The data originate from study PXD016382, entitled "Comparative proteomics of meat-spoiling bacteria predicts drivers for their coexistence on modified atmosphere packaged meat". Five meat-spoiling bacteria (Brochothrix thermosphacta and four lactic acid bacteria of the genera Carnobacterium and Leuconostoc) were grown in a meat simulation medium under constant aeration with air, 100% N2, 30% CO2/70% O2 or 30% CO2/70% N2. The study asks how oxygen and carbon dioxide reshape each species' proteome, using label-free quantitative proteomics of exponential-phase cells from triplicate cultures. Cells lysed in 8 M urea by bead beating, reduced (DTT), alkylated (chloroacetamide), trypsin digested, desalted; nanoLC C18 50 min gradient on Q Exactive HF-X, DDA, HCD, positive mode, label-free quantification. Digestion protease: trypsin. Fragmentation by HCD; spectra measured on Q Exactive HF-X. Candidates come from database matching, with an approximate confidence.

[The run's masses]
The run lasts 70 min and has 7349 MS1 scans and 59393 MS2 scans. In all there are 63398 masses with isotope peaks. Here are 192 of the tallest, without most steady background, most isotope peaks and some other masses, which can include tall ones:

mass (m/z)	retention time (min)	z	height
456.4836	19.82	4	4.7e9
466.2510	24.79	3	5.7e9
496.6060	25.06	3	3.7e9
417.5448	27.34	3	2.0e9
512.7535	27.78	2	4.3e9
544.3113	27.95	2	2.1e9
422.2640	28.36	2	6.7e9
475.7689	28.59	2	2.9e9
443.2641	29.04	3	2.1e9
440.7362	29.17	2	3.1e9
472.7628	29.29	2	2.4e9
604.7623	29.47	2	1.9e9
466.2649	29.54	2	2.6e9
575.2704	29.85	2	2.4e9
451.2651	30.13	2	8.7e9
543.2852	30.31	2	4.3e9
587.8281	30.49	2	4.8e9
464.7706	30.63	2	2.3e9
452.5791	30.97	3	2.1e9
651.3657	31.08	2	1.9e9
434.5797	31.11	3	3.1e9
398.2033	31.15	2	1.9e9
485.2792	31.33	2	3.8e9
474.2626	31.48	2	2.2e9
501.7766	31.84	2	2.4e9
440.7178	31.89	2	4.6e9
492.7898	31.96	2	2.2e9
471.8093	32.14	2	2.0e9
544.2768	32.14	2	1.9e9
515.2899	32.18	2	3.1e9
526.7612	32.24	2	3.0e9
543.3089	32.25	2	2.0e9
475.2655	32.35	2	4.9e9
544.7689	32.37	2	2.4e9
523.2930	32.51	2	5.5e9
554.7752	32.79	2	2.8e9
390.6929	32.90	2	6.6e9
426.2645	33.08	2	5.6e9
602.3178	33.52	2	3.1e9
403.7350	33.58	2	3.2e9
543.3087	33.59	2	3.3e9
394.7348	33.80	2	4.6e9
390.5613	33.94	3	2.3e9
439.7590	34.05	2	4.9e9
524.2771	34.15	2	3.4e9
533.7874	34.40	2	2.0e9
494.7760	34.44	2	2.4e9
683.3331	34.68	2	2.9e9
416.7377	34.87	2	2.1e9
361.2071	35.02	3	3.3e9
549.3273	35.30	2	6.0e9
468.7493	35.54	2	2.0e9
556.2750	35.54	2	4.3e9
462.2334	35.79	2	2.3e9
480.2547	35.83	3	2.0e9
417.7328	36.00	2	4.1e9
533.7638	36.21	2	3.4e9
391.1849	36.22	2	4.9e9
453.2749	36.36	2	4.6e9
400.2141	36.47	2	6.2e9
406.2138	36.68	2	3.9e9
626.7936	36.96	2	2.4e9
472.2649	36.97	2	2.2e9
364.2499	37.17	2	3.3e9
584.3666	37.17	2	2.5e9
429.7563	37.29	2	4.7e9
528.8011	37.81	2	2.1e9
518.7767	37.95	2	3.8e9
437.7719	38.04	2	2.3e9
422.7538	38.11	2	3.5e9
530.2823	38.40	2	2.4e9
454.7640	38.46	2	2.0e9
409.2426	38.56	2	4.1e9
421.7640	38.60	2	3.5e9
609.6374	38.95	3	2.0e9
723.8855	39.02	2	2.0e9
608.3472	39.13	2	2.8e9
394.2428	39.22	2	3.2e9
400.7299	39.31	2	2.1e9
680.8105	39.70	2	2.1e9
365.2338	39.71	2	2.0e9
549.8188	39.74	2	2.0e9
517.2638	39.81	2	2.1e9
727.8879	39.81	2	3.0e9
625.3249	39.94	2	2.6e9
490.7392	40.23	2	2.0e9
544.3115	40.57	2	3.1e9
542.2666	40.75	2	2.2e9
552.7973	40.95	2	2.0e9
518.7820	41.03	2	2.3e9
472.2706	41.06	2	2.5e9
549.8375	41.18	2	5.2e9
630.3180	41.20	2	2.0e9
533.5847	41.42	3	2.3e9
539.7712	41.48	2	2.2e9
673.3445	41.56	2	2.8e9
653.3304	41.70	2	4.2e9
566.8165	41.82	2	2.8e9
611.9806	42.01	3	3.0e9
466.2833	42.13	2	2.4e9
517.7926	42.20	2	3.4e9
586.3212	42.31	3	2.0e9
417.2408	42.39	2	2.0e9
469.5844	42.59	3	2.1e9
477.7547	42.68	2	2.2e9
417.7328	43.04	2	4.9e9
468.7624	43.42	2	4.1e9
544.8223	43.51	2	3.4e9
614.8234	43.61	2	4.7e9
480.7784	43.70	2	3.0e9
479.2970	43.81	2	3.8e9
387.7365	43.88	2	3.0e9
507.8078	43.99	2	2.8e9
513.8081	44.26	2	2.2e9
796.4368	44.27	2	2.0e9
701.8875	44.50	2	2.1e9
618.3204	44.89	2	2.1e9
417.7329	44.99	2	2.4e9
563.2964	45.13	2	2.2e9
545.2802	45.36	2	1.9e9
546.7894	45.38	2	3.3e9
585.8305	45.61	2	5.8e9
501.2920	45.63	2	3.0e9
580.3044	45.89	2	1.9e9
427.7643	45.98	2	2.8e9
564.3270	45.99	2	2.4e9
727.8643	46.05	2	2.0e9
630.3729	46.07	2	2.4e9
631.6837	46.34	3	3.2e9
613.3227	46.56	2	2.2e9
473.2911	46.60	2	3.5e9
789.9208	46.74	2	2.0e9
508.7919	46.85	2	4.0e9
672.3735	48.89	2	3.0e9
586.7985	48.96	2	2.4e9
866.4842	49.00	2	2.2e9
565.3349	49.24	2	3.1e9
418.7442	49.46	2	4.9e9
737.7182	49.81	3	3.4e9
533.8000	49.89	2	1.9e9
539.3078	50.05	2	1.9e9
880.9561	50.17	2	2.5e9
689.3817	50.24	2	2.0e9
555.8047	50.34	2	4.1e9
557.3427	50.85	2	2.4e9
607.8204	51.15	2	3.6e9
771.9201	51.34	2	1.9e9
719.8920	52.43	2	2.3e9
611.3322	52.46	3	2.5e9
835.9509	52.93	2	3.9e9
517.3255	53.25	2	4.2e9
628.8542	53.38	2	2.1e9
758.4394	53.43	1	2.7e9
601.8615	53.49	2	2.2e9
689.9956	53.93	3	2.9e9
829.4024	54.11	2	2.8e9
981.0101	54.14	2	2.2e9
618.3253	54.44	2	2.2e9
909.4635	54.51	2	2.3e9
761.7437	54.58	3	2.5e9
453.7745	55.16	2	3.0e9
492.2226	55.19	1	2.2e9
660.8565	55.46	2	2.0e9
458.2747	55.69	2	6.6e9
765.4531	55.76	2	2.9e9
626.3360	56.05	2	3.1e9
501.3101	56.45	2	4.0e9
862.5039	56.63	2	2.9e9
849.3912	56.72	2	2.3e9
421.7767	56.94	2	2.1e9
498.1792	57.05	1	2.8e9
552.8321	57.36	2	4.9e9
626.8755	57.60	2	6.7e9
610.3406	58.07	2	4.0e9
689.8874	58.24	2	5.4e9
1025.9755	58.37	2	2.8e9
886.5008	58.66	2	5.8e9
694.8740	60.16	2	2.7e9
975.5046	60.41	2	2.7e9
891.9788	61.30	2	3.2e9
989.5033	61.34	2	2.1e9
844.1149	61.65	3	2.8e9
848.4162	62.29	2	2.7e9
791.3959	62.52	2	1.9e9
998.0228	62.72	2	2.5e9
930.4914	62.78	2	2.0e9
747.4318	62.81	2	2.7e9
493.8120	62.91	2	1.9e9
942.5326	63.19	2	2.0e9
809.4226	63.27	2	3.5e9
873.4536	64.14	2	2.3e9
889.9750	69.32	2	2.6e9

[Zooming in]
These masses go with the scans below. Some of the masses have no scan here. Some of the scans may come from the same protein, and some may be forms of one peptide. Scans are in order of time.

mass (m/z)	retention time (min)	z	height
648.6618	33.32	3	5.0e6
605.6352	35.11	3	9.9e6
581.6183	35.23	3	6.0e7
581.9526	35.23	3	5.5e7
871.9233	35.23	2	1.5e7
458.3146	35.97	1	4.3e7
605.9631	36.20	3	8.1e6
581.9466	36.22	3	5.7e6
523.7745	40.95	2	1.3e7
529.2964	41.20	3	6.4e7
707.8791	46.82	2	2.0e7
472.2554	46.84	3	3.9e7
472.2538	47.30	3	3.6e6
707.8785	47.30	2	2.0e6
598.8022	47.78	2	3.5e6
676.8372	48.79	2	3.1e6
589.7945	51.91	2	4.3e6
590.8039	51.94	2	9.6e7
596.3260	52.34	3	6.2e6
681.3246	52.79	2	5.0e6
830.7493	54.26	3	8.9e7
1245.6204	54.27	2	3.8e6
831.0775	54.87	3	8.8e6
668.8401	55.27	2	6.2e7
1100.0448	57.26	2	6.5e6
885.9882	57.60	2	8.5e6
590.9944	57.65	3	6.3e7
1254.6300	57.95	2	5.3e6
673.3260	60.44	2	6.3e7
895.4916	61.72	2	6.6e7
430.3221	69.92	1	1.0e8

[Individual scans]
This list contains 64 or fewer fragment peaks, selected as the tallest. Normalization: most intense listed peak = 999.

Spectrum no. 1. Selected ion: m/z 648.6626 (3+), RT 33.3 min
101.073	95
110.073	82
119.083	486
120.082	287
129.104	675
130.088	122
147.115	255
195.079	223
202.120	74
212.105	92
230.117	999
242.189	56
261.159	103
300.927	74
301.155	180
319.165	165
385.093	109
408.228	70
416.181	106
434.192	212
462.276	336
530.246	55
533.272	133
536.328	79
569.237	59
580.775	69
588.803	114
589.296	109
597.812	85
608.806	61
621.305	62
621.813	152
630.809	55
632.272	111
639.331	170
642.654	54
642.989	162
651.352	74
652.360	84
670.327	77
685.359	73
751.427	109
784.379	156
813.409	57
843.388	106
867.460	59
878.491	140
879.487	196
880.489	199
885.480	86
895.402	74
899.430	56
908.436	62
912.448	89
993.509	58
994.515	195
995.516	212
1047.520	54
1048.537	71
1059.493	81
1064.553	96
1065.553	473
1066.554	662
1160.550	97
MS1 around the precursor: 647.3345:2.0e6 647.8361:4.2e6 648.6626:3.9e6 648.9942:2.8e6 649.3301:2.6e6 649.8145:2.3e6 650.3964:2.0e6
Assignment: KLQEEGVTFQNHVN(deam)GDK 0.99
Source protein: Queuine tRNA-ribosyltransferase (tgt, A0A9Q3SZ63)
Marked peaks:
101.073	imm. Q
110.073	imm. H
120.082	imm. F
129.104	y1-H2O
130.088	y1-NH3
147.115	y1
242.189	b2
301.155	y3-H2O
319.165	y3
416.181	y4-H2O
434.192	y4
530.246	y9++
533.272	y5
580.775	y10++
621.305	y11-H2O++
642.654	precursor-H2O+++
642.989	precursor-NH3+++
670.327	y6
685.359	b6
784.379	y7
813.409	b14++
843.388	y15-NH3++
867.460	b8-H2O
885.480	b8
895.402	y8-NH3
899.430	b16++
908.436	y16++
1059.493	y9
1160.550	y10

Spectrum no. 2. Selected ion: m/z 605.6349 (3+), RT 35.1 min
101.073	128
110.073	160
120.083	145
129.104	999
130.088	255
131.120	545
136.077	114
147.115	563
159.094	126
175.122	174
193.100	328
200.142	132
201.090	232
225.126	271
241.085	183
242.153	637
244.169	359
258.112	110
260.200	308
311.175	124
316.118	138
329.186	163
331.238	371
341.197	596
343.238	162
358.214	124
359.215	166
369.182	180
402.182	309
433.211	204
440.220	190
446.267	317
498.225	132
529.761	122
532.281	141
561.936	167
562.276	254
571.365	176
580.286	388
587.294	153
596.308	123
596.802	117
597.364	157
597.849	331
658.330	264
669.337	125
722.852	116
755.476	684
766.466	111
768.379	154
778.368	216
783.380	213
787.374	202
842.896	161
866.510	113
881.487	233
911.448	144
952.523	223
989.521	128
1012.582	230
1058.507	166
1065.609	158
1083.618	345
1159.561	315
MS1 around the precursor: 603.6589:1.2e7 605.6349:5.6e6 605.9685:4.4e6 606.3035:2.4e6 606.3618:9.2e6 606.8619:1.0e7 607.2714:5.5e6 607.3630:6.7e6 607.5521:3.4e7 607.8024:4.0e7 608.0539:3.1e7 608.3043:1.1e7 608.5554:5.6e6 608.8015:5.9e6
Assignment: LQEEGVTFQNHVNGDK 0.99
Source protein: Queuine tRNA-ribosyltransferase (tgt, A0A9Q3SZ63)
Marked peaks:
101.073	imm. Q
110.073	imm. H
120.083	imm. F
129.104	y1-H2O
130.088	y1-NH3
147.115	y1
225.126	b2-NH3
242.153	b2
316.118	EEG internal
433.211	y4
529.761	y9++
532.281	y5
580.286	y10++
658.330	y12++
669.337	y6
722.852	y13++
768.379	b14-H2O++
778.368	y14-H2O++
783.380	y7
787.374	y14++
842.896	y15-NH3++
911.448	y8
1058.507	y9
1159.561	y10

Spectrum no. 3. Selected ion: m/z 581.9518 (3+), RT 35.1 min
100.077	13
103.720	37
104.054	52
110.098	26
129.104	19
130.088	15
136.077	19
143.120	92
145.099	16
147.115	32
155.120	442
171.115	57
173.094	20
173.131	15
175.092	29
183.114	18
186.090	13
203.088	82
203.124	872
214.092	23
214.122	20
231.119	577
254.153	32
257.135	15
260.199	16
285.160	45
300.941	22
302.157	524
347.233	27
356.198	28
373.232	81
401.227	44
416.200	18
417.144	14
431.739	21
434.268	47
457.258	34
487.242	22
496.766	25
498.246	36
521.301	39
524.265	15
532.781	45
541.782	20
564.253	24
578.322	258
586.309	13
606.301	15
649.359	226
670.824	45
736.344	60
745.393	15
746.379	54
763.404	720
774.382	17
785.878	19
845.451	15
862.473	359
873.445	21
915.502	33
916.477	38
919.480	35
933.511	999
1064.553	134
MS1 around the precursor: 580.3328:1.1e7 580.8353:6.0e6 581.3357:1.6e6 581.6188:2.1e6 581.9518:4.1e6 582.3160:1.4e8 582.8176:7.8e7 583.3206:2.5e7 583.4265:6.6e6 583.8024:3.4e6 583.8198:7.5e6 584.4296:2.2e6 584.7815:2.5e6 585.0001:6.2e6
Assignment: ATVMEEYGYNKPNAR via the M+1 peak 0.90
Source protein: Queuine tRNA-ribosyltransferase (tgt, A0A9Q3SZ63)
Marked peaks:
104.054	imm. M
136.077	imm. Y
145.099	a2
173.094	b2
254.153	b3-H2O
431.739	y7++
457.258	y4
541.782	y9++
606.301	y10++
670.824	y11++
736.344	y12++
785.878	y13++
862.473	y7
919.480	y8

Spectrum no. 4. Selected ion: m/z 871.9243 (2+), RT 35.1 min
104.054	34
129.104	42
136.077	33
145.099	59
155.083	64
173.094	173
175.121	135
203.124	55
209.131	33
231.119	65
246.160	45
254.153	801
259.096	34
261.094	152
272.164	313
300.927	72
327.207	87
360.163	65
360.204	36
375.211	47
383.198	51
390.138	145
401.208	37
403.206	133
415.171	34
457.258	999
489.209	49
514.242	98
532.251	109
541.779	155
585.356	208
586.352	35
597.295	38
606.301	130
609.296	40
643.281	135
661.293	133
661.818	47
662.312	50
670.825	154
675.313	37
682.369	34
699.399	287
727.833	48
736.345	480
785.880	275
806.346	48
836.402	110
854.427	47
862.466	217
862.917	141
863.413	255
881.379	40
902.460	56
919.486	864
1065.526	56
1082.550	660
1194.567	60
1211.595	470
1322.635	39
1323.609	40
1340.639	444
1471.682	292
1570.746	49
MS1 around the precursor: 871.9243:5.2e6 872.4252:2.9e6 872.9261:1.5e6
Assignment: ATVMEEYGYNKPNAR 0.99
Source protein: Queuine tRNA-ribosyltransferase (tgt, A0A9Q3SZ63)
Marked peaks:
104.054	imm. M
136.077	imm. Y
145.099	a2
155.083	b2-H2O
173.094	b2
175.121	y1
203.124	VM-CO internal
231.119	VM internal
246.160	y2
254.153	b3-H2O
259.096	EE internal
261.094	ME internal
272.164	b3
360.163	VME internal
360.204	y3
375.211	a4
390.138	MEE internal
403.206	b4
457.258	y4
489.209	VMEE internal
514.242	b5-H2O
532.251	b5
541.779	y9++
585.356	y5
597.295	y10-H2O++
606.301	y10++
643.281	b6-H2O
661.293	b6
661.818	y11-H2O++
662.312	y11-NH3++
670.825	y11++
682.369	y6-NH3
699.399	y6
727.833	y12-NH3++
736.345	y12++
785.880	y13++
806.346	b7-H2O
836.402	y14++
862.466	y7
862.917	precursor-H2O++
863.413	precursor-NH3++
881.379	b8
902.460	y8-NH3
919.486	y8
1065.526	y9-NH3
1082.550	y9
1194.567	y10-NH3
1211.595	y10
1322.635	y11-H2O
1323.609	y11-NH3
1340.639	y11
1471.682	y12
1570.746	y13

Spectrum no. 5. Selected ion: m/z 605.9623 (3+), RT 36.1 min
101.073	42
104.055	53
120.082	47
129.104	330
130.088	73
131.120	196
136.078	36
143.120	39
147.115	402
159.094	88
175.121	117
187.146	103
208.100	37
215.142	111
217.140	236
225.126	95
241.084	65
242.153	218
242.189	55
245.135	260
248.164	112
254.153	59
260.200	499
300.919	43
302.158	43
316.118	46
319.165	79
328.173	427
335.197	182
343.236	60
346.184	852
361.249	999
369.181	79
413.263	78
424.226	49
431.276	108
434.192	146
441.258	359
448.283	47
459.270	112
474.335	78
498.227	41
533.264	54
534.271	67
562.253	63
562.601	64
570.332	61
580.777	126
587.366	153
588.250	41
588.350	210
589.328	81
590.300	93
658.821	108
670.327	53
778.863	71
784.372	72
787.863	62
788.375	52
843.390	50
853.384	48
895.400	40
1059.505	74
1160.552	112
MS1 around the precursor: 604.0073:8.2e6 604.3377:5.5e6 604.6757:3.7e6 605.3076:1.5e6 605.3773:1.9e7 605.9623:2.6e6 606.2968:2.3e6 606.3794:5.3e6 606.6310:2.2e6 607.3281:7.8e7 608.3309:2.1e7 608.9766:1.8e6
Against scan 2, the neutral mass is about 0.98 Da heavier. The peaks in common include scan 2's b2 and y1. Moved by the same mass: that scan's y4 to 434.192, y5 to 533.264, y6 to 670.327, y7 to 784.372, y9 to 1059.505.
Assignment: LQEEGVTFQNHVN(deam)GDK 0.99
Source protein: Queuine tRNA-ribosyltransferase (tgt, A0A9Q3SZ63)
Marked peaks:
101.073	imm. Q
120.082	imm. F
129.104	y1-H2O
130.088	y1-NH3
147.115	y1
225.126	b2-NH3
242.153	b2
316.118	EEG internal
319.165	y3
434.192	y4
533.264	y5
580.777	y10++
658.821	y12++
670.327	y6
778.863	y14-H2O++
784.372	y7
787.863	y14++
843.390	y15-NH3++
895.400	y8-NH3
1059.505	y9
1160.552	y10

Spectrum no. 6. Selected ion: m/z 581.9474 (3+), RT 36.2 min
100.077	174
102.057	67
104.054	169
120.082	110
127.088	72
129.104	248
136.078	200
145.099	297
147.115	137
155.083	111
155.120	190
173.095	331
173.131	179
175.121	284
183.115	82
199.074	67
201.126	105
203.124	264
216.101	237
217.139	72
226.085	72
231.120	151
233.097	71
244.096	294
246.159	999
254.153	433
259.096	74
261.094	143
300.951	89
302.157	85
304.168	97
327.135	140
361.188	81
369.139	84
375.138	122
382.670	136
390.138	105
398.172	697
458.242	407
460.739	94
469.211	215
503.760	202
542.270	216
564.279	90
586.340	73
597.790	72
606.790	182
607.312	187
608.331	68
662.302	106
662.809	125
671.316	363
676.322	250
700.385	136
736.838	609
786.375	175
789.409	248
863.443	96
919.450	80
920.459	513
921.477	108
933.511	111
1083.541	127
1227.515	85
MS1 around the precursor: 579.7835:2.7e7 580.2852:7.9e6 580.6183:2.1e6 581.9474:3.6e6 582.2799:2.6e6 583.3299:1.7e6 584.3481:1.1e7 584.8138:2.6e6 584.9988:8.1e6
Against scan 4, this peptide measures about 0.99 Da heavier. Shared peaks include scan 4's b2, y1 and y2. Moved by the same mass: that scan's y3 to 361.188, y4 to 458.242, y5 to 586.340, y6 to 700.385, y7 to 863.443.
Assignment: ATVMEEYGYNKPN(deam)AR 0.99
Source protein: Queuine tRNA-ribosyltransferase (tgt, A0A9Q3SZ63)
Marked peaks:
102.057	imm. E
104.054	imm. M
136.078	imm. Y
145.099	a2
155.083	b2-H2O
173.095	b2
173.131	TV-CO internal
175.121	y1
183.115	TV-H2O internal
201.126	TV internal
203.124	VM-CO internal
231.120	VM internal
233.097	ME-CO internal
246.159	y2
254.153	b3-H2O
259.096	EE internal
261.094	ME internal
361.188	y3
390.138	MEE internal
458.242	y4
460.739	y8++
542.270	y9++
586.340	y5
597.790	y10-H2O++
606.790	y10++
662.302	y11-H2O++
662.809	y11-NH3++
671.316	y11++
700.385	y6
736.838	y12++
786.375	y13++
863.443	y7
920.459	y8
1083.541	y9

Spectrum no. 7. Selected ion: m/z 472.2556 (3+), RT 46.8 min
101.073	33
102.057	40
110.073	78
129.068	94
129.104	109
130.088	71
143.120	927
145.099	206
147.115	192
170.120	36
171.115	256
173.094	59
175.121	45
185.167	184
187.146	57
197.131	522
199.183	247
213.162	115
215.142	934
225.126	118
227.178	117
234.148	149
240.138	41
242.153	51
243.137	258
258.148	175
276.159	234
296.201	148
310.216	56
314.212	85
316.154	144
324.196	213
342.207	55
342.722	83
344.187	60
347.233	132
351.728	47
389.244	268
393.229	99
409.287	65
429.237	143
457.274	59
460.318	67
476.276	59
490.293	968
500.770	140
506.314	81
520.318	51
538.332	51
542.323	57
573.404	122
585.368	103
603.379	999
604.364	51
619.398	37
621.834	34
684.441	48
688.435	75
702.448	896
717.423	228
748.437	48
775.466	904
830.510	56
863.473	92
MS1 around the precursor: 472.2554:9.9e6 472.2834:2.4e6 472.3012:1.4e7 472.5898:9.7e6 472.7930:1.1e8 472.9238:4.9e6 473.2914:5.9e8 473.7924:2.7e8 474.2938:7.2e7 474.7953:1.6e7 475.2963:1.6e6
Assignment: TAIEHDELLAFR 0.90
Source protein: Queuine tRNA-ribosyltransferase (tgt, A0A9Q3SZ63)
Marked peaks:
102.057	imm. E
110.073	imm. H
145.099	a2
173.094	b2
175.121	y1
393.229	y3
500.770	y8++
506.314	y4
619.398	y5
621.834	y10++
748.437	y6
863.473	y7
Likely also present: EIVLTLEK [z=2] - y1 147.115, b2 243.137, y2 276.159, b3 342.207, y3 389.244, y4 490.293, y5 603.379, y6 702.448

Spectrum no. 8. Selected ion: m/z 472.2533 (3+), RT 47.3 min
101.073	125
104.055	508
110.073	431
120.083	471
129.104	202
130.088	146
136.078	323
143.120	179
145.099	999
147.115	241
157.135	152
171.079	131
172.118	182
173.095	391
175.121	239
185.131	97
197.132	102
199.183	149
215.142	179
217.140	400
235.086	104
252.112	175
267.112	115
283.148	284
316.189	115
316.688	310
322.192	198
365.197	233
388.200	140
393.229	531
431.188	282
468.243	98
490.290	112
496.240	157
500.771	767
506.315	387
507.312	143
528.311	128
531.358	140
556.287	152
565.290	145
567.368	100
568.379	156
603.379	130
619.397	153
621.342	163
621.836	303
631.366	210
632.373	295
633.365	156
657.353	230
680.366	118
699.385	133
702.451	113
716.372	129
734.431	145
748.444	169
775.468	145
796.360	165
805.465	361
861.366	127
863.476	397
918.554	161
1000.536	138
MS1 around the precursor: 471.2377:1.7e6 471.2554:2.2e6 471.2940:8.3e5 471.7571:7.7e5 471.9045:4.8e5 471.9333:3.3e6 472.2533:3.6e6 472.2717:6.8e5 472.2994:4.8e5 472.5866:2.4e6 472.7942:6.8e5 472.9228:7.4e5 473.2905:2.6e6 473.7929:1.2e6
The same precursor as scan 7. Shared peaks include scan 7's y1, y3, y4, y5, y6, y7, y8++ and y10++.
Assignment: TAIEHDELLAFR 0.99
Source protein: Queuine tRNA-ribosyltransferase (tgt, A0A9Q3SZ63)
Marked peaks:
110.073	imm. H
120.083	imm. F
145.099	a2
157.135	AI-CO internal
173.095	b2
175.121	y1
185.131	AI internal
267.112	EH internal
322.192	y2
393.229	y3
500.771	y8++
506.315	y4
556.287	y9-H2O++
565.290	y9++
619.397	y5
621.836	y10++
657.353	y11++
748.444	y6
796.360	b7
863.476	y7
1000.536	y8
Likely also present: MINHIALNNFVK [z=3] - y1 147.115, b4 496.240, y5 621.342, b6 680.366, y6 734.431, y7 805.465, y8 918.554

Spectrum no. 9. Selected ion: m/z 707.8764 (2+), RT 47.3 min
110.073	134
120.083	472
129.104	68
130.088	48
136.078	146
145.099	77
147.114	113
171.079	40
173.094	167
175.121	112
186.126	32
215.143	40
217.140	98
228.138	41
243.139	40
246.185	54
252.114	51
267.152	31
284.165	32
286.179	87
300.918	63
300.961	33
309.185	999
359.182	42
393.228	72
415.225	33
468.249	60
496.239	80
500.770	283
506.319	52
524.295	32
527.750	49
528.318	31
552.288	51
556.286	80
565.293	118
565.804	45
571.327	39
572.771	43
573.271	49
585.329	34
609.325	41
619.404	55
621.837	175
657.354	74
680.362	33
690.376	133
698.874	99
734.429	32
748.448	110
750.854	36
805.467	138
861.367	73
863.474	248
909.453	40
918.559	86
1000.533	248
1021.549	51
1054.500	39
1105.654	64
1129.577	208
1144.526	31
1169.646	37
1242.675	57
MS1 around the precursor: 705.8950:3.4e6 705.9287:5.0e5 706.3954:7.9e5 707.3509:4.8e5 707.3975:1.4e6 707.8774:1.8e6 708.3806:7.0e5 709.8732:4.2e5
Same neutral mass as scan 8, in a different charge state and at about the same time. Recurring here: scan 8's y5, y6, y7, y8, y8++, y9++, y10++ and y11++.
Assignment: TAIEHDELLAFR 0.99
Source protein: Queuine tRNA-ribosyltransferase (tgt, A0A9Q3SZ63)
Marked peaks:
110.073	imm. H
120.083	imm. F
145.099	a2
173.094	b2
175.121	y1
215.143	IE-CO internal
243.139	IE internal
286.179	b3
393.228	y3
415.225	b4
500.770	y8++
506.319	y4
552.288	b5
556.286	y9-H2O++
565.293	y9++
619.404	y5
621.837	y10++
657.354	y11++
698.874	precursor-H2O++
748.448	y6
863.474	y7
909.453	b8
1000.533	y8
1129.577	y9
1242.675	y10
Likely also present: MINHIALNNFVK [z=2] - y1 147.114, y2 246.185, b3 359.182, b4 496.239, b5 609.325, b6 680.362, y6 734.429, y7 805.467, y8 918.559

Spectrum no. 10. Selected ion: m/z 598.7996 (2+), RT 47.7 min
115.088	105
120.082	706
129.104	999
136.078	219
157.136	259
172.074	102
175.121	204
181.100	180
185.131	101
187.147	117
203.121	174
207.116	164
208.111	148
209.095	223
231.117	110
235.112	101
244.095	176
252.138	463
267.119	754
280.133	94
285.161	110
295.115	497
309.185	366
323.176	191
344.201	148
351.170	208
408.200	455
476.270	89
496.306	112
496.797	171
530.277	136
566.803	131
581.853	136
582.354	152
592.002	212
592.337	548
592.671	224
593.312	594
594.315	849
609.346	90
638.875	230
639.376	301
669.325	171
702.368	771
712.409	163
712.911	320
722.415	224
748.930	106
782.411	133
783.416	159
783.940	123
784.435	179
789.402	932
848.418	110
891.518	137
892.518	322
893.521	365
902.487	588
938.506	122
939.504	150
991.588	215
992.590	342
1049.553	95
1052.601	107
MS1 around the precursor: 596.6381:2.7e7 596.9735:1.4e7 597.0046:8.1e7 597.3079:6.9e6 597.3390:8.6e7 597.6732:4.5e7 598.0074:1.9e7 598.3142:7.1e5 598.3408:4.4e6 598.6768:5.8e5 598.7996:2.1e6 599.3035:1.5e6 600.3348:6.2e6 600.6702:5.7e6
Assignment: M(ox)FLSPEVAMR 0.99
Source protein: Queuine tRNA-ribosyltransferase (tgt, A0A9Q3SZ63)
Marked peaks:
120.082	imm. F
175.121	y1
231.117	b2-CH4SO
267.119	a2
295.115	b2
344.201	b3-CH4SO
408.200	b3
476.270	y4
566.803	precursor-CH4SO++
702.368	y6
789.402	y7
902.487	y8
1049.553	y9

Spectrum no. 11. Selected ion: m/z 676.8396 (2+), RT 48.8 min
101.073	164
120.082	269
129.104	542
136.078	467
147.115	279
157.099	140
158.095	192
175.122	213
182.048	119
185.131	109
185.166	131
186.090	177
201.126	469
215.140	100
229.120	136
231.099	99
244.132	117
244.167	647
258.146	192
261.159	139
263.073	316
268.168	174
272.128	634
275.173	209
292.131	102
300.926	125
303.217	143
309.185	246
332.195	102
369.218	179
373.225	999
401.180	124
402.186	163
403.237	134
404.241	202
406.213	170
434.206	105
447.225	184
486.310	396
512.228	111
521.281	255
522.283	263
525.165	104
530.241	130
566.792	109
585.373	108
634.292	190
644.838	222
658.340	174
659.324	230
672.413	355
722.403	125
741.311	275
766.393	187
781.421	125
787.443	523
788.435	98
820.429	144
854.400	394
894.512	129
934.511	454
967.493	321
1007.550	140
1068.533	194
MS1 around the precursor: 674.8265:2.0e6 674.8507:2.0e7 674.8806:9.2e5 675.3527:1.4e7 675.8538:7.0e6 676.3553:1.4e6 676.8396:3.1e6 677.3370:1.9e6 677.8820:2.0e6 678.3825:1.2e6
Assignment: GVDM(ox)FDSVLPTR 0.99
Source protein: Queuine tRNA-ribosyltransferase (tgt, A0A9Q3SZ63)
Marked peaks:
120.082	imm. F
129.104	a2
157.099	b2
158.095	y1-NH3
175.122	y1
244.132	a3
272.128	b3
373.225	y3
486.310	y4
644.838	precursor-CH4SO++
672.413	y6
787.443	y7
934.511	y8

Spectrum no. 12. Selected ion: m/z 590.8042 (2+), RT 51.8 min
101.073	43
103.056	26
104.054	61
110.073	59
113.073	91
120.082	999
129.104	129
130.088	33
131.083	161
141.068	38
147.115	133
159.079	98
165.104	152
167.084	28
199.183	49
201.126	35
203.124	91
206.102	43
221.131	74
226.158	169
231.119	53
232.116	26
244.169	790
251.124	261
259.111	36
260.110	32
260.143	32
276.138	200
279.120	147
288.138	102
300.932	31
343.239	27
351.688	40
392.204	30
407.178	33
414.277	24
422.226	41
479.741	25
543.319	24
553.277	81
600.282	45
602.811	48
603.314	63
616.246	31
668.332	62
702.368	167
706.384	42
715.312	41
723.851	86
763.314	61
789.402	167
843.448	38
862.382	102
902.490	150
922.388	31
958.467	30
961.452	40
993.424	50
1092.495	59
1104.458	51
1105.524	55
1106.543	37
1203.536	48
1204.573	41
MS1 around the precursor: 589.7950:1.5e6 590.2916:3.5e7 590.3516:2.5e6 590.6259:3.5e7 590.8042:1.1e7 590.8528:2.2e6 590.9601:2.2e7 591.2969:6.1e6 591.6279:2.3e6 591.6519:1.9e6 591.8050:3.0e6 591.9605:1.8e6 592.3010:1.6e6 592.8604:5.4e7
Against scan 10, this peptide measures about 15.99 Da lighter. Shared peaks include that scan's y6, y7 and y8. Shifted by that mass: that scan's b2 to 279.120, b3 to 392.204.
Assignment: MFLSPEVAMR 0.90
Source protein: Queuine tRNA-ribosyltransferase (tgt, A0A9Q3SZ63)
Marked peaks:
104.054	imm. M
120.082	imm. F
251.124	a2
279.120	b2
351.688	y6++
392.204	b3
702.368	y6
789.402	y7
902.490	y8
Likely also present: GTFQMVFDHYEAVPK [z=3] - y1 147.115, b2 159.079, y2 244.169, y3 343.239, y4 414.277, y5 543.319, y6 706.384, y7 843.448

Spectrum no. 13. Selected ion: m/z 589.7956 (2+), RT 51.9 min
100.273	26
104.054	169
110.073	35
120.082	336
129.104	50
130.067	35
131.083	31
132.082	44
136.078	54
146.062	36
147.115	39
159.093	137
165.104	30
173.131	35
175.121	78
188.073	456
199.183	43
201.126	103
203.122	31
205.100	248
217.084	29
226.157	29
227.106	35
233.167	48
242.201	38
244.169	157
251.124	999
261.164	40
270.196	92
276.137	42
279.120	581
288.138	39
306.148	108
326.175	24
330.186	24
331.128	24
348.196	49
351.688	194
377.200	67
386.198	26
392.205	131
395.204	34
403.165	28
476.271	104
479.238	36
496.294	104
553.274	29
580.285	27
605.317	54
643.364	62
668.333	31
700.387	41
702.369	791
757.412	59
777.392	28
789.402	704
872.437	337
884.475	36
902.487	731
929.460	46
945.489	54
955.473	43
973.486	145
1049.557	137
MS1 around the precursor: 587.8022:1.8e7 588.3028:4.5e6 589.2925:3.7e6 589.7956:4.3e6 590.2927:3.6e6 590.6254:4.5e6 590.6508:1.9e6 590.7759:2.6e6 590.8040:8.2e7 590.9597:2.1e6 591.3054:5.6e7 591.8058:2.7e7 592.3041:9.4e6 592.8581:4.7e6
Assignment: unidentified

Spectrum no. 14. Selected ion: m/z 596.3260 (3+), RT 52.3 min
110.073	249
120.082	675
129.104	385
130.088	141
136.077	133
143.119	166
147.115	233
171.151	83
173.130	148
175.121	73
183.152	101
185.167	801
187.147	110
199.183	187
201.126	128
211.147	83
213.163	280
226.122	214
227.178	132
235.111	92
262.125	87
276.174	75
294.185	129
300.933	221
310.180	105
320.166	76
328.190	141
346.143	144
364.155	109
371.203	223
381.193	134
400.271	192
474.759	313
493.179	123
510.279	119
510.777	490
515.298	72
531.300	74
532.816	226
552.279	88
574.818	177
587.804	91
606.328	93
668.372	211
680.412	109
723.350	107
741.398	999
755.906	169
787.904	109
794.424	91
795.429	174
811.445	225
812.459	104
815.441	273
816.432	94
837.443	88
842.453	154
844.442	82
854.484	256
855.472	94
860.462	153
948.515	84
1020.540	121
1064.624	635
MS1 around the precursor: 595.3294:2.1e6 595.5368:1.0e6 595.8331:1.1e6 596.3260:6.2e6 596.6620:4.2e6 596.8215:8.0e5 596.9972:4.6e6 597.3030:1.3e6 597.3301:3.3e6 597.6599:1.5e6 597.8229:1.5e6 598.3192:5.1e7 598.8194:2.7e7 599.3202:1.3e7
Assignment: VLDFTM(ox)PLLPEDKPR 0.99
Source protein: Queuine tRNA-ribosyltransferase (tgt, A0A9Q3SZ63)
Marked peaks:
120.082	imm. F
175.121	y1
183.152	PL-CO internal
185.167	a2
199.183	LL-CO internal
211.147	PL internal
213.163	b2
227.178	LL internal
310.180	b3-H2O
328.190	b3
346.143	DFT-H2O internal
364.155	DFT internal
371.203	y6++
400.271	y3
515.298	y4
532.816	y9++
606.328	y10++
723.350	b6
741.398	y6
755.906	y13-CH4SO++
787.904	y13++
844.442	y14++
854.484	y7
1064.624	y9

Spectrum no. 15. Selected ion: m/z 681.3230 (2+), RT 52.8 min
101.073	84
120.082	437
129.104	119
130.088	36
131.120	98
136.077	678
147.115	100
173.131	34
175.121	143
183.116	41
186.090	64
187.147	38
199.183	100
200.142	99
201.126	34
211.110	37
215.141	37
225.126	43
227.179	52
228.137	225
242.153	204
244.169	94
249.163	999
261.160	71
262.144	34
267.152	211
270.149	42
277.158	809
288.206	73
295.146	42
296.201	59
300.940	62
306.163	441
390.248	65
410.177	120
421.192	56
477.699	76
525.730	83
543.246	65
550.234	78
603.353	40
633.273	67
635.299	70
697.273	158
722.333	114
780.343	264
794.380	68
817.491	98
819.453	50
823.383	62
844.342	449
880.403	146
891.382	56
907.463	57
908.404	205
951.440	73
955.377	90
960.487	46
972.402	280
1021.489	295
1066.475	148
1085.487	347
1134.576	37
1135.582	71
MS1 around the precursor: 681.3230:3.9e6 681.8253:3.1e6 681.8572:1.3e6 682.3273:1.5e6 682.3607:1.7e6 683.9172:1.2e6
Assignment: YLLQFM(ox)EDMR 0.99
Source protein: Queuine tRNA-ribosyltransferase (tgt, A0A9Q3SZ63)
Marked peaks:
101.073	imm. Q
120.082	imm. F
136.077	imm. Y
175.121	y1
199.183	LL-CO internal
227.179	LL internal
242.153	LQ internal
249.163	a2
277.158	b2
306.163	y2
390.248	b3
421.192	y3
477.699	y7-H2O++
543.246	y8++
550.234	y4
633.273	y5-CH4SO
697.273	y5
780.343	y6-CH4SO
844.342	y6
908.404	y7-CH4SO
955.377	y7-NH3
972.402	y7
1021.489	y8-CH4SO
1085.487	y8
1134.576	y9-CH4SO

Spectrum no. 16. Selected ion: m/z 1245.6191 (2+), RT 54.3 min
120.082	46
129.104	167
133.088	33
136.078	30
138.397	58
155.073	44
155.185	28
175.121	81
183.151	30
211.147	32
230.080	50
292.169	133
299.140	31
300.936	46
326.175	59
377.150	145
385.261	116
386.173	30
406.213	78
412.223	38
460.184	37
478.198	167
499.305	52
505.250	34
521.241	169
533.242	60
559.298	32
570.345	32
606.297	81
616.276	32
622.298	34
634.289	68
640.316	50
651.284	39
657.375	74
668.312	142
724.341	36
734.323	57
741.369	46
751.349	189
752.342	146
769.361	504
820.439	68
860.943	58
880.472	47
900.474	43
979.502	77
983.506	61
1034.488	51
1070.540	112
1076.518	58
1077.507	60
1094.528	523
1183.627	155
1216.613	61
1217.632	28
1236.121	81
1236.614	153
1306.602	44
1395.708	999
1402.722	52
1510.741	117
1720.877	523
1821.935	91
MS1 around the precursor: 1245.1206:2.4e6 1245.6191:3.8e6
Assignment: YKNDFTPLDPDLSYYSANPIR via the M+1 peak 0.99
Source protein: Queuine tRNA-ribosyltransferase (tgt, A0A9Q3SZ63)
Marked peaks:
120.082	imm. F
136.078	imm. Y
175.121	y1
183.151	PL-CO internal
211.147	PL internal
230.080	ND internal
292.169	b2
326.175	PLD internal
377.150	NDF internal
385.261	y3
406.213	b3
478.198	NDFT internal
499.305	y4
505.250	KNDF internal
521.241	b4
570.345	y5
640.316	a5
651.284	b5-NH3
657.375	y6
668.312	b5
741.369	a6
751.349	b6-H2O
769.361	b6
820.439	y7
860.943	y15++
979.502	b8
983.506	y8
1070.540	y9
1076.518	b9-H2O
1077.507	b9-NH3
1094.528	b9
1183.627	y10
1236.121	precursor-H2O++
1236.614	precursor-NH3++
1306.602	b11
1395.708	y12
1510.741	y13
1720.877	y15
1821.935	y16

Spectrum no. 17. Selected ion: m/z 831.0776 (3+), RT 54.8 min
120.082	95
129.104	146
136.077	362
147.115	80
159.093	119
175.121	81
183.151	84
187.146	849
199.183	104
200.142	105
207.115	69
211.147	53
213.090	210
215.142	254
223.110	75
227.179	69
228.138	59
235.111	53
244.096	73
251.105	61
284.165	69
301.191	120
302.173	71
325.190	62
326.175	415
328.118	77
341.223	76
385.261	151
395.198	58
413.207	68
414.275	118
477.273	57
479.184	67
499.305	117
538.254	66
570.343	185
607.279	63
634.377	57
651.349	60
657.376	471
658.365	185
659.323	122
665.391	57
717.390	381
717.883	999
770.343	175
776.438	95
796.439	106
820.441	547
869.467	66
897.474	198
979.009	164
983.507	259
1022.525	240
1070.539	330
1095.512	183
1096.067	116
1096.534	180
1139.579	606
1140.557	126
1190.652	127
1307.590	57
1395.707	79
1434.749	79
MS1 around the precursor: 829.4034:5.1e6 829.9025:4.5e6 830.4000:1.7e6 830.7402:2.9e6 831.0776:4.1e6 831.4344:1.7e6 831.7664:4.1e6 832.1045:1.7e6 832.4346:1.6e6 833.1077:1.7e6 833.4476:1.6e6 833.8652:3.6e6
Assignment: YKN(deam)DFTPLDPDLSYYSANPIR via the M+1 peak 0.90
Source protein: Queuine tRNA-ribosyltransferase (tgt, A0A9Q3SZ63)
Marked peaks:
120.082	imm. F
136.077	imm. Y
175.121	y1
325.190	NPI internal
326.175	PLD internal
328.118	DPD internal
385.261	y3
413.207	PDLS internal
479.184	N(deam)DFT internal
499.305	y4
538.254	PLDPD internal
570.343	y5
657.376	y6
770.343	b6
820.441	y7
983.507	y8
1070.539	y9
1095.512	b9
1307.590	b11
1395.707	y12

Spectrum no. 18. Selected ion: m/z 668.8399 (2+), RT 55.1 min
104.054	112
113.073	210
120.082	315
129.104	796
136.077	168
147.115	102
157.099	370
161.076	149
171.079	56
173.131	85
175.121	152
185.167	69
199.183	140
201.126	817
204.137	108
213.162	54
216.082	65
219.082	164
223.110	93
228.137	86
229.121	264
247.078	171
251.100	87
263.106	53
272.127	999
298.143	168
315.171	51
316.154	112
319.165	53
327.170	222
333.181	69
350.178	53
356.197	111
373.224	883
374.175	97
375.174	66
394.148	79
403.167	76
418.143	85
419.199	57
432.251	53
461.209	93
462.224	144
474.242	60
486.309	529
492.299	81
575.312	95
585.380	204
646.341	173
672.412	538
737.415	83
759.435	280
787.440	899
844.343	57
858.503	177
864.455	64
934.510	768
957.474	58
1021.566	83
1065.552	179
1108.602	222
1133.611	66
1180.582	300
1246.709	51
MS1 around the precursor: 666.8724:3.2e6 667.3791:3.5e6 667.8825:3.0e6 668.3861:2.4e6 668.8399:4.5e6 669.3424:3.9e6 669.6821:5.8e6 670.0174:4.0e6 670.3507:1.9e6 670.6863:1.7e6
Against scan 11, this peptide measures about 16.00 Da lighter. Recurring here: that scan's b2, b3, y1, y3, y4, y6, y7 and y8.
Assignment: GVDMFDSVLPTR 0.99
Source protein: Queuine tRNA-ribosyltransferase (tgt, A0A9Q3SZ63)
Marked peaks:
104.054	imm. M
120.082	imm. F
129.104	a2
157.099	b2
175.121	y1
185.167	VL-CO internal
213.162	VL internal
219.082	DM-CO internal
247.078	DM internal
263.106	FD internal
272.127	b3
356.197	y3-NH3
373.224	y3
375.174	a4
394.148	DMF internal
403.167	b4
486.309	y4
585.380	y5
672.412	y6
787.440	y7
934.510	y8
1065.552	y9
1180.582	y10

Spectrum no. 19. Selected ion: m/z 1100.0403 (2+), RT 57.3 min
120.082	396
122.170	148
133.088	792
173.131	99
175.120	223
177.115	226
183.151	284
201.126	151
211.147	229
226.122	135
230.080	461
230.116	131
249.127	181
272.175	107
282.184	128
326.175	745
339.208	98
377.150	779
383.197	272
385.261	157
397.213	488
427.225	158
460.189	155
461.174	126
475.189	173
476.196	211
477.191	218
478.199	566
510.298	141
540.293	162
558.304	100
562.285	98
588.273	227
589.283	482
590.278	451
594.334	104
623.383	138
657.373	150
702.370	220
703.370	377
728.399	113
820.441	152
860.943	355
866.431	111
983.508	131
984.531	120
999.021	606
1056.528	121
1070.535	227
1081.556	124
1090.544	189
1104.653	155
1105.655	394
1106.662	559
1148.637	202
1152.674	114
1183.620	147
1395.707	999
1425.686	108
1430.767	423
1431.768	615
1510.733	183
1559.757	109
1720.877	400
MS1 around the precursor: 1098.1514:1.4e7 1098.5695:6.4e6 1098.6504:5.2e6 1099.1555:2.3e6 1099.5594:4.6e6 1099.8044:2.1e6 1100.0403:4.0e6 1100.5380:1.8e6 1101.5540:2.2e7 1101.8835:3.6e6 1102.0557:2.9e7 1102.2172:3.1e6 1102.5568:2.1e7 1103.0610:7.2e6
Assignment: NDFTPLDPDLSYYSANPIR via the M+1 peak 0.99
Source protein: Queuine tRNA-ribosyltransferase (tgt, A0A9Q3SZ63)
Marked peaks:
120.082	imm. F
175.120	y1
230.080	b2
326.175	PLD internal
377.150	b3
385.261	y3
427.225	TPLD internal
460.189	b4-H2O
461.174	b4-NH3
478.199	b4
657.373	y6
820.441	y7
860.943	y15++
983.508	y8
1070.535	y9
1090.544	precursor-H2O++
1183.620	y10
1395.707	y12
1510.733	y13
1720.877	y15

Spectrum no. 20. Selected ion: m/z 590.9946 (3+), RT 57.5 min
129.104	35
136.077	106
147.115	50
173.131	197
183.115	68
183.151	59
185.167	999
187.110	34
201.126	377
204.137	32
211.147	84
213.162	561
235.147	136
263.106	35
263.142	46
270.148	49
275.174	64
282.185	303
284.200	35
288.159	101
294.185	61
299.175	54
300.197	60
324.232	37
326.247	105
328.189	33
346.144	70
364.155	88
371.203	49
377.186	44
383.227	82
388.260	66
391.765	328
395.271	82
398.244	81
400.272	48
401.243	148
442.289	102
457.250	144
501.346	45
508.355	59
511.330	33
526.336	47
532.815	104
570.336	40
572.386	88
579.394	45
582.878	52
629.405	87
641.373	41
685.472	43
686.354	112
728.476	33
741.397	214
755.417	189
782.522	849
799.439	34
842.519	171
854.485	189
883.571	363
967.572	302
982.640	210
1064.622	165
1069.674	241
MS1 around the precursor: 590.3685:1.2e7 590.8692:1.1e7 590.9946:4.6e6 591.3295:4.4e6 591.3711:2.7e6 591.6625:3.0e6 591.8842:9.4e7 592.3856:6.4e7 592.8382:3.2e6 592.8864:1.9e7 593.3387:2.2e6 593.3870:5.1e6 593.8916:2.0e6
Relative to scan 14, this peptide measures about 15.99 Da lighter. Recurring here: that scan's b2, b3, y3, y6, y6++, y7, y9 and y9++.
Assignment: VLDFTMPLLPEDKPR 0.99
Source protein: Queuine tRNA-ribosyltransferase (tgt, A0A9Q3SZ63)
Marked peaks:
185.167	a2
213.162	b2
300.197	a3
324.232	PLL internal
328.189	b3
346.144	DFT-H2O internal
364.155	DFT internal
371.203	y6++
400.272	y3
457.250	b4-H2O
532.815	y9++
741.397	y6
854.485	y7
967.572	y8
1064.622	y9
Likely also present: ISVTPIALIAGK [z=2] - y1 147.115, b2 201.126, y2 204.137, y3 275.174, y4 388.260, b4 401.243, y5 501.346, y6 572.386, y7 685.472, y8 782.522, y9 883.571, y10 982.640, y11 1069.674

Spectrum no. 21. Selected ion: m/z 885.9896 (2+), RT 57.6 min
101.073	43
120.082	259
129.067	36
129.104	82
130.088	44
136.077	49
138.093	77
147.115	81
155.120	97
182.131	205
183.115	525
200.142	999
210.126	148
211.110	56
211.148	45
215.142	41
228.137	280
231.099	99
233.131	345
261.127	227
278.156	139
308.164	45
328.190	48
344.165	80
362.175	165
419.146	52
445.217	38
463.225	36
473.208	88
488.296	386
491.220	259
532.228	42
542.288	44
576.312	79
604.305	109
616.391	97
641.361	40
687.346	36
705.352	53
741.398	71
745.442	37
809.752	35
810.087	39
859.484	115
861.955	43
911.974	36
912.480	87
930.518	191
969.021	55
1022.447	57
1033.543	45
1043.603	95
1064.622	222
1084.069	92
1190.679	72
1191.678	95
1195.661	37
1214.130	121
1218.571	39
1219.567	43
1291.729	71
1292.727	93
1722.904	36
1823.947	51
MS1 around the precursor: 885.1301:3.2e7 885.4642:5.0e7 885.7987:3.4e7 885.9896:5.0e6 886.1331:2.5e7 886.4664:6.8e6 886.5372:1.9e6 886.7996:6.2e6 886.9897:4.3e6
The same neutral mass as scan 20, in a different charge state and at about the same time. The peaks in common include that scan's b3, y6 and y9.
Assignment: VLDFTMPLLPEDKPR 0.90
Source protein: Queuine tRNA-ribosyltransferase (tgt, A0A9Q3SZ63)
Marked peaks:
120.082	imm. F
328.190	b3
576.312	b5
741.398	y6
1064.622	y9
1195.661	y10

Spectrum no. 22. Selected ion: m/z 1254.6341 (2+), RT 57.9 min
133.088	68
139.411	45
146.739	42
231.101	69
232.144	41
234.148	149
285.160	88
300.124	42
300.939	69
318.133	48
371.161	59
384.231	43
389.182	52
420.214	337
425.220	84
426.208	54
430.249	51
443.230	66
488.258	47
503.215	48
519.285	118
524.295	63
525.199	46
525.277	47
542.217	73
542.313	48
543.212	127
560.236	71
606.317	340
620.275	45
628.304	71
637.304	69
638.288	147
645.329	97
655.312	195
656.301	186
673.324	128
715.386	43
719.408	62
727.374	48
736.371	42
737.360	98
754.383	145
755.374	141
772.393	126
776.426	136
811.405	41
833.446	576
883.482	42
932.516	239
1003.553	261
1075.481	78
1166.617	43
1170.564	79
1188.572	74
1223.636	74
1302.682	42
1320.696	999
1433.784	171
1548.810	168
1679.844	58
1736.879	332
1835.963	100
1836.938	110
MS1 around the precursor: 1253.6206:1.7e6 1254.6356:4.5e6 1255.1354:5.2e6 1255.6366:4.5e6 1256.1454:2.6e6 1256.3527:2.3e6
Assignment: TESANGLVGMDLPGYAVGGLSVGESK 0.99
Source protein: Queuine tRNA-ribosyltransferase (tgt, A0A9Q3SZ63)
Marked peaks:
231.101	b2
234.148	y2
285.160	NGL internal
300.124	b3-H2O
318.133	b3
371.161	b4-H2O
384.231	NGLV internal
420.214	y4
488.258	PGYAV internal
503.215	b5
519.285	y5
543.212	b6-NH3
560.236	b6
606.317	y6
645.329	a7
655.312	b7-H2O
656.301	b7-NH3
673.324	b7
719.408	y7
754.383	b8-H2O
772.393	b8
776.426	y8
811.405	b9-H2O
833.446	y9
932.516	y10
1003.553	y11
1075.481	b11
1166.617	y12
1170.564	b12-H2O
1188.572	b12
1223.636	y13
1302.682	y14-H2O
1320.696	y14
1433.784	y15
1548.810	y16
1679.844	y17
1736.879	y18

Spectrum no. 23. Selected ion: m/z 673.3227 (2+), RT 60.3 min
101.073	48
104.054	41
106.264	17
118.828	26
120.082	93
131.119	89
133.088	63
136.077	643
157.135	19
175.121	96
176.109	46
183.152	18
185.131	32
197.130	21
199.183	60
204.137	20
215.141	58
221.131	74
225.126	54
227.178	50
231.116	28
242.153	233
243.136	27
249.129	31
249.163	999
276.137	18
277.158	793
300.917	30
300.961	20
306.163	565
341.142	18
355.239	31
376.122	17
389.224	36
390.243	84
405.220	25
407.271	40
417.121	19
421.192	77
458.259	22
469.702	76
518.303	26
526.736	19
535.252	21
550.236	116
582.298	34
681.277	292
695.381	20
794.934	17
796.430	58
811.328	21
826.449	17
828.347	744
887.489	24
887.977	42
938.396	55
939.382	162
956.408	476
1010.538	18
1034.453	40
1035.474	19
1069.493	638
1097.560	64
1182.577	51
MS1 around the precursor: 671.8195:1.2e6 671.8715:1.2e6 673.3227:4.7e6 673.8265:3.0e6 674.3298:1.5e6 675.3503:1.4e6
Compared with scan 15, the neutral mass is about 16.00 Da lighter. The peaks in common include scan 15's b2, b3, y1, y2, y3 and y4. Moved by the same mass, divided by the ion's charge: that scan's y5 to 681.277, y6 to 828.347, y7 to 956.408, y8 to 1069.493, y8++ to 535.252.
Assignment: YLLQFMEDMR 0.90
Source protein: Queuine tRNA-ribosyltransferase (tgt, A0A9Q3SZ63)
Marked peaks:
101.073	imm. Q
104.054	imm. M
120.082	imm. F
136.077	imm. Y
175.121	y1
199.183	LL-CO internal
227.178	LL internal
242.153	LQ internal
249.163	a2
276.137	QF internal
277.158	b2
306.163	y2
341.142	y5++
355.239	LLQ internal
376.122	MED internal
389.224	LQF internal
390.243	b3
421.192	y3
469.702	y7-H2O++
518.303	b4
526.736	y8-NH3++
535.252	y8++
550.236	y4
681.277	y5
811.328	y6-NH3
828.347	y6
938.396	y7-H2O
939.382	y7-NH3
956.408	y7
1069.493	y8
1182.577	y9

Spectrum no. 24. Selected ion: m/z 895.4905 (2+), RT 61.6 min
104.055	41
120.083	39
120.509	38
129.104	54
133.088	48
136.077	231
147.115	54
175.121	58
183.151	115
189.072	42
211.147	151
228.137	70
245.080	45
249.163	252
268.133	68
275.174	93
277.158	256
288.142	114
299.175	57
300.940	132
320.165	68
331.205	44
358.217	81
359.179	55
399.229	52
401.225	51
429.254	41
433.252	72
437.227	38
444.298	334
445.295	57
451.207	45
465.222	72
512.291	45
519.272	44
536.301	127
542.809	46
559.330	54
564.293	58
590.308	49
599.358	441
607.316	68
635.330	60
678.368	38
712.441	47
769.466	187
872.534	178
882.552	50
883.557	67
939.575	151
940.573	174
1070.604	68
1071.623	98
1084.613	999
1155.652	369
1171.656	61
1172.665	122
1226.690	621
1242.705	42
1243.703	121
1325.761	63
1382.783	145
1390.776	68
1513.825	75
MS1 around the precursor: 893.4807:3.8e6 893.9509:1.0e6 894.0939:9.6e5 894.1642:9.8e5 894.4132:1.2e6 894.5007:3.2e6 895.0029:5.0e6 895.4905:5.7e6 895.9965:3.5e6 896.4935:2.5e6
Assignment: YLMGVAAPDSLIDGVIR 0.99
Source protein: Queuine tRNA-ribosyltransferase (tgt, A0A9Q3SZ63)
Marked peaks:
104.055	imm. M
136.077	imm. Y
175.121	y1
189.072	MG internal
228.137	GVA internal
249.163	a2
277.158	b2
288.142	MGV internal
299.175	GVAA internal
359.179	MGVA internal
401.225	LMGV internal
437.227	a4
444.298	y4
465.222	b4
536.301	a5
542.809	y10++
559.330	y5
564.293	b5
635.330	b6
872.534	y8
1084.613	y10
1155.652	y11
1226.690	y12
1325.761	y13
1382.783	y14
1513.825	y15
Likely also present: TSPLFATMGIGLPGGIGAK [z=2] - y1 147.115, y3 275.174, b4 399.229, y7 599.358, y8 712.441, y9 769.466, y10 882.552, y11 939.575, y14 1242.705

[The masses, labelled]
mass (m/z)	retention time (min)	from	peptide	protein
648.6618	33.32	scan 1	KLQEEGVTFQNHVN(deam)GDK	tgt
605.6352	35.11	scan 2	LQEEGVTFQNHVNGDK	tgt
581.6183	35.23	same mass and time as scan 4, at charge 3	ATVMEEYGYNKPNAR	tgt
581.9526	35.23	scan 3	ATVMEEYGYNKPNAR via the M+1 peak	tgt
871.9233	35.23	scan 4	ATVMEEYGYNKPNAR	tgt
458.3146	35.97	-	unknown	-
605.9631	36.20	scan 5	LQEEGVTFQNHVN(deam)GDK	tgt
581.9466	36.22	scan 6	ATVMEEYGYNKPN(deam)AR	tgt
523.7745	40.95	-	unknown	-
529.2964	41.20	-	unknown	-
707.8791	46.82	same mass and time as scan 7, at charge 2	TAIEHDELLAFR	tgt
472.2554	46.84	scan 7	TAIEHDELLAFR	tgt
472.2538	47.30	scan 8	TAIEHDELLAFR	tgt
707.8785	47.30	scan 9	TAIEHDELLAFR	tgt
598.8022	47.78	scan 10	M(ox)FLSPEVAMR	tgt
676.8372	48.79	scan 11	GVDM(ox)FDSVLPTR	tgt
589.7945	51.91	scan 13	unknown	-
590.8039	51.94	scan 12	MFLSPEVAMR	tgt
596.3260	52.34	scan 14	VLDFTM(ox)PLLPEDKPR	tgt
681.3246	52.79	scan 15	YLLQFM(ox)EDMR	tgt
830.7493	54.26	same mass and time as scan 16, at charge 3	YKNDFTPLDPDLSYYSANPIR via the M+1 peak	tgt
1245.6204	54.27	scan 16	YKNDFTPLDPDLSYYSANPIR via the M+1 peak	tgt
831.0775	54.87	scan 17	YKN(deam)DFTPLDPDLSYYSANPIR via the M+1 peak	tgt
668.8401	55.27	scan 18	GVDMFDSVLPTR	tgt
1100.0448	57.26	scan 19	NDFTPLDPDLSYYSANPIR via the M+1 peak	tgt
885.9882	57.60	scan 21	VLDFTMPLLPEDKPR	tgt
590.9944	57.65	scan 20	VLDFTMPLLPEDKPR	tgt
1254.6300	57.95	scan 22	TESANGLVGMDLPGYAVGGLSVGESK	tgt
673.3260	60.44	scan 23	YLLQFMEDMR	tgt
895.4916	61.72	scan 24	YLMGVAAPDSLIDGVIR	tgt
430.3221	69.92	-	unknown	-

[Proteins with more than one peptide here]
- Scans 1, 2, 3, 4, 5, 6, 7, 8, 9, 10, 11, 12, 14, 15, 16, 17, 18, 19, 20, 21, 22, 23 and 24: 12 peptides of Queuine tRNA-ribosyltransferase (tgt, A0A9Q3SZ63). These scans cover residues 112-138, 204-229, 235-278, 299-319 and 367-403 of its 405 residues.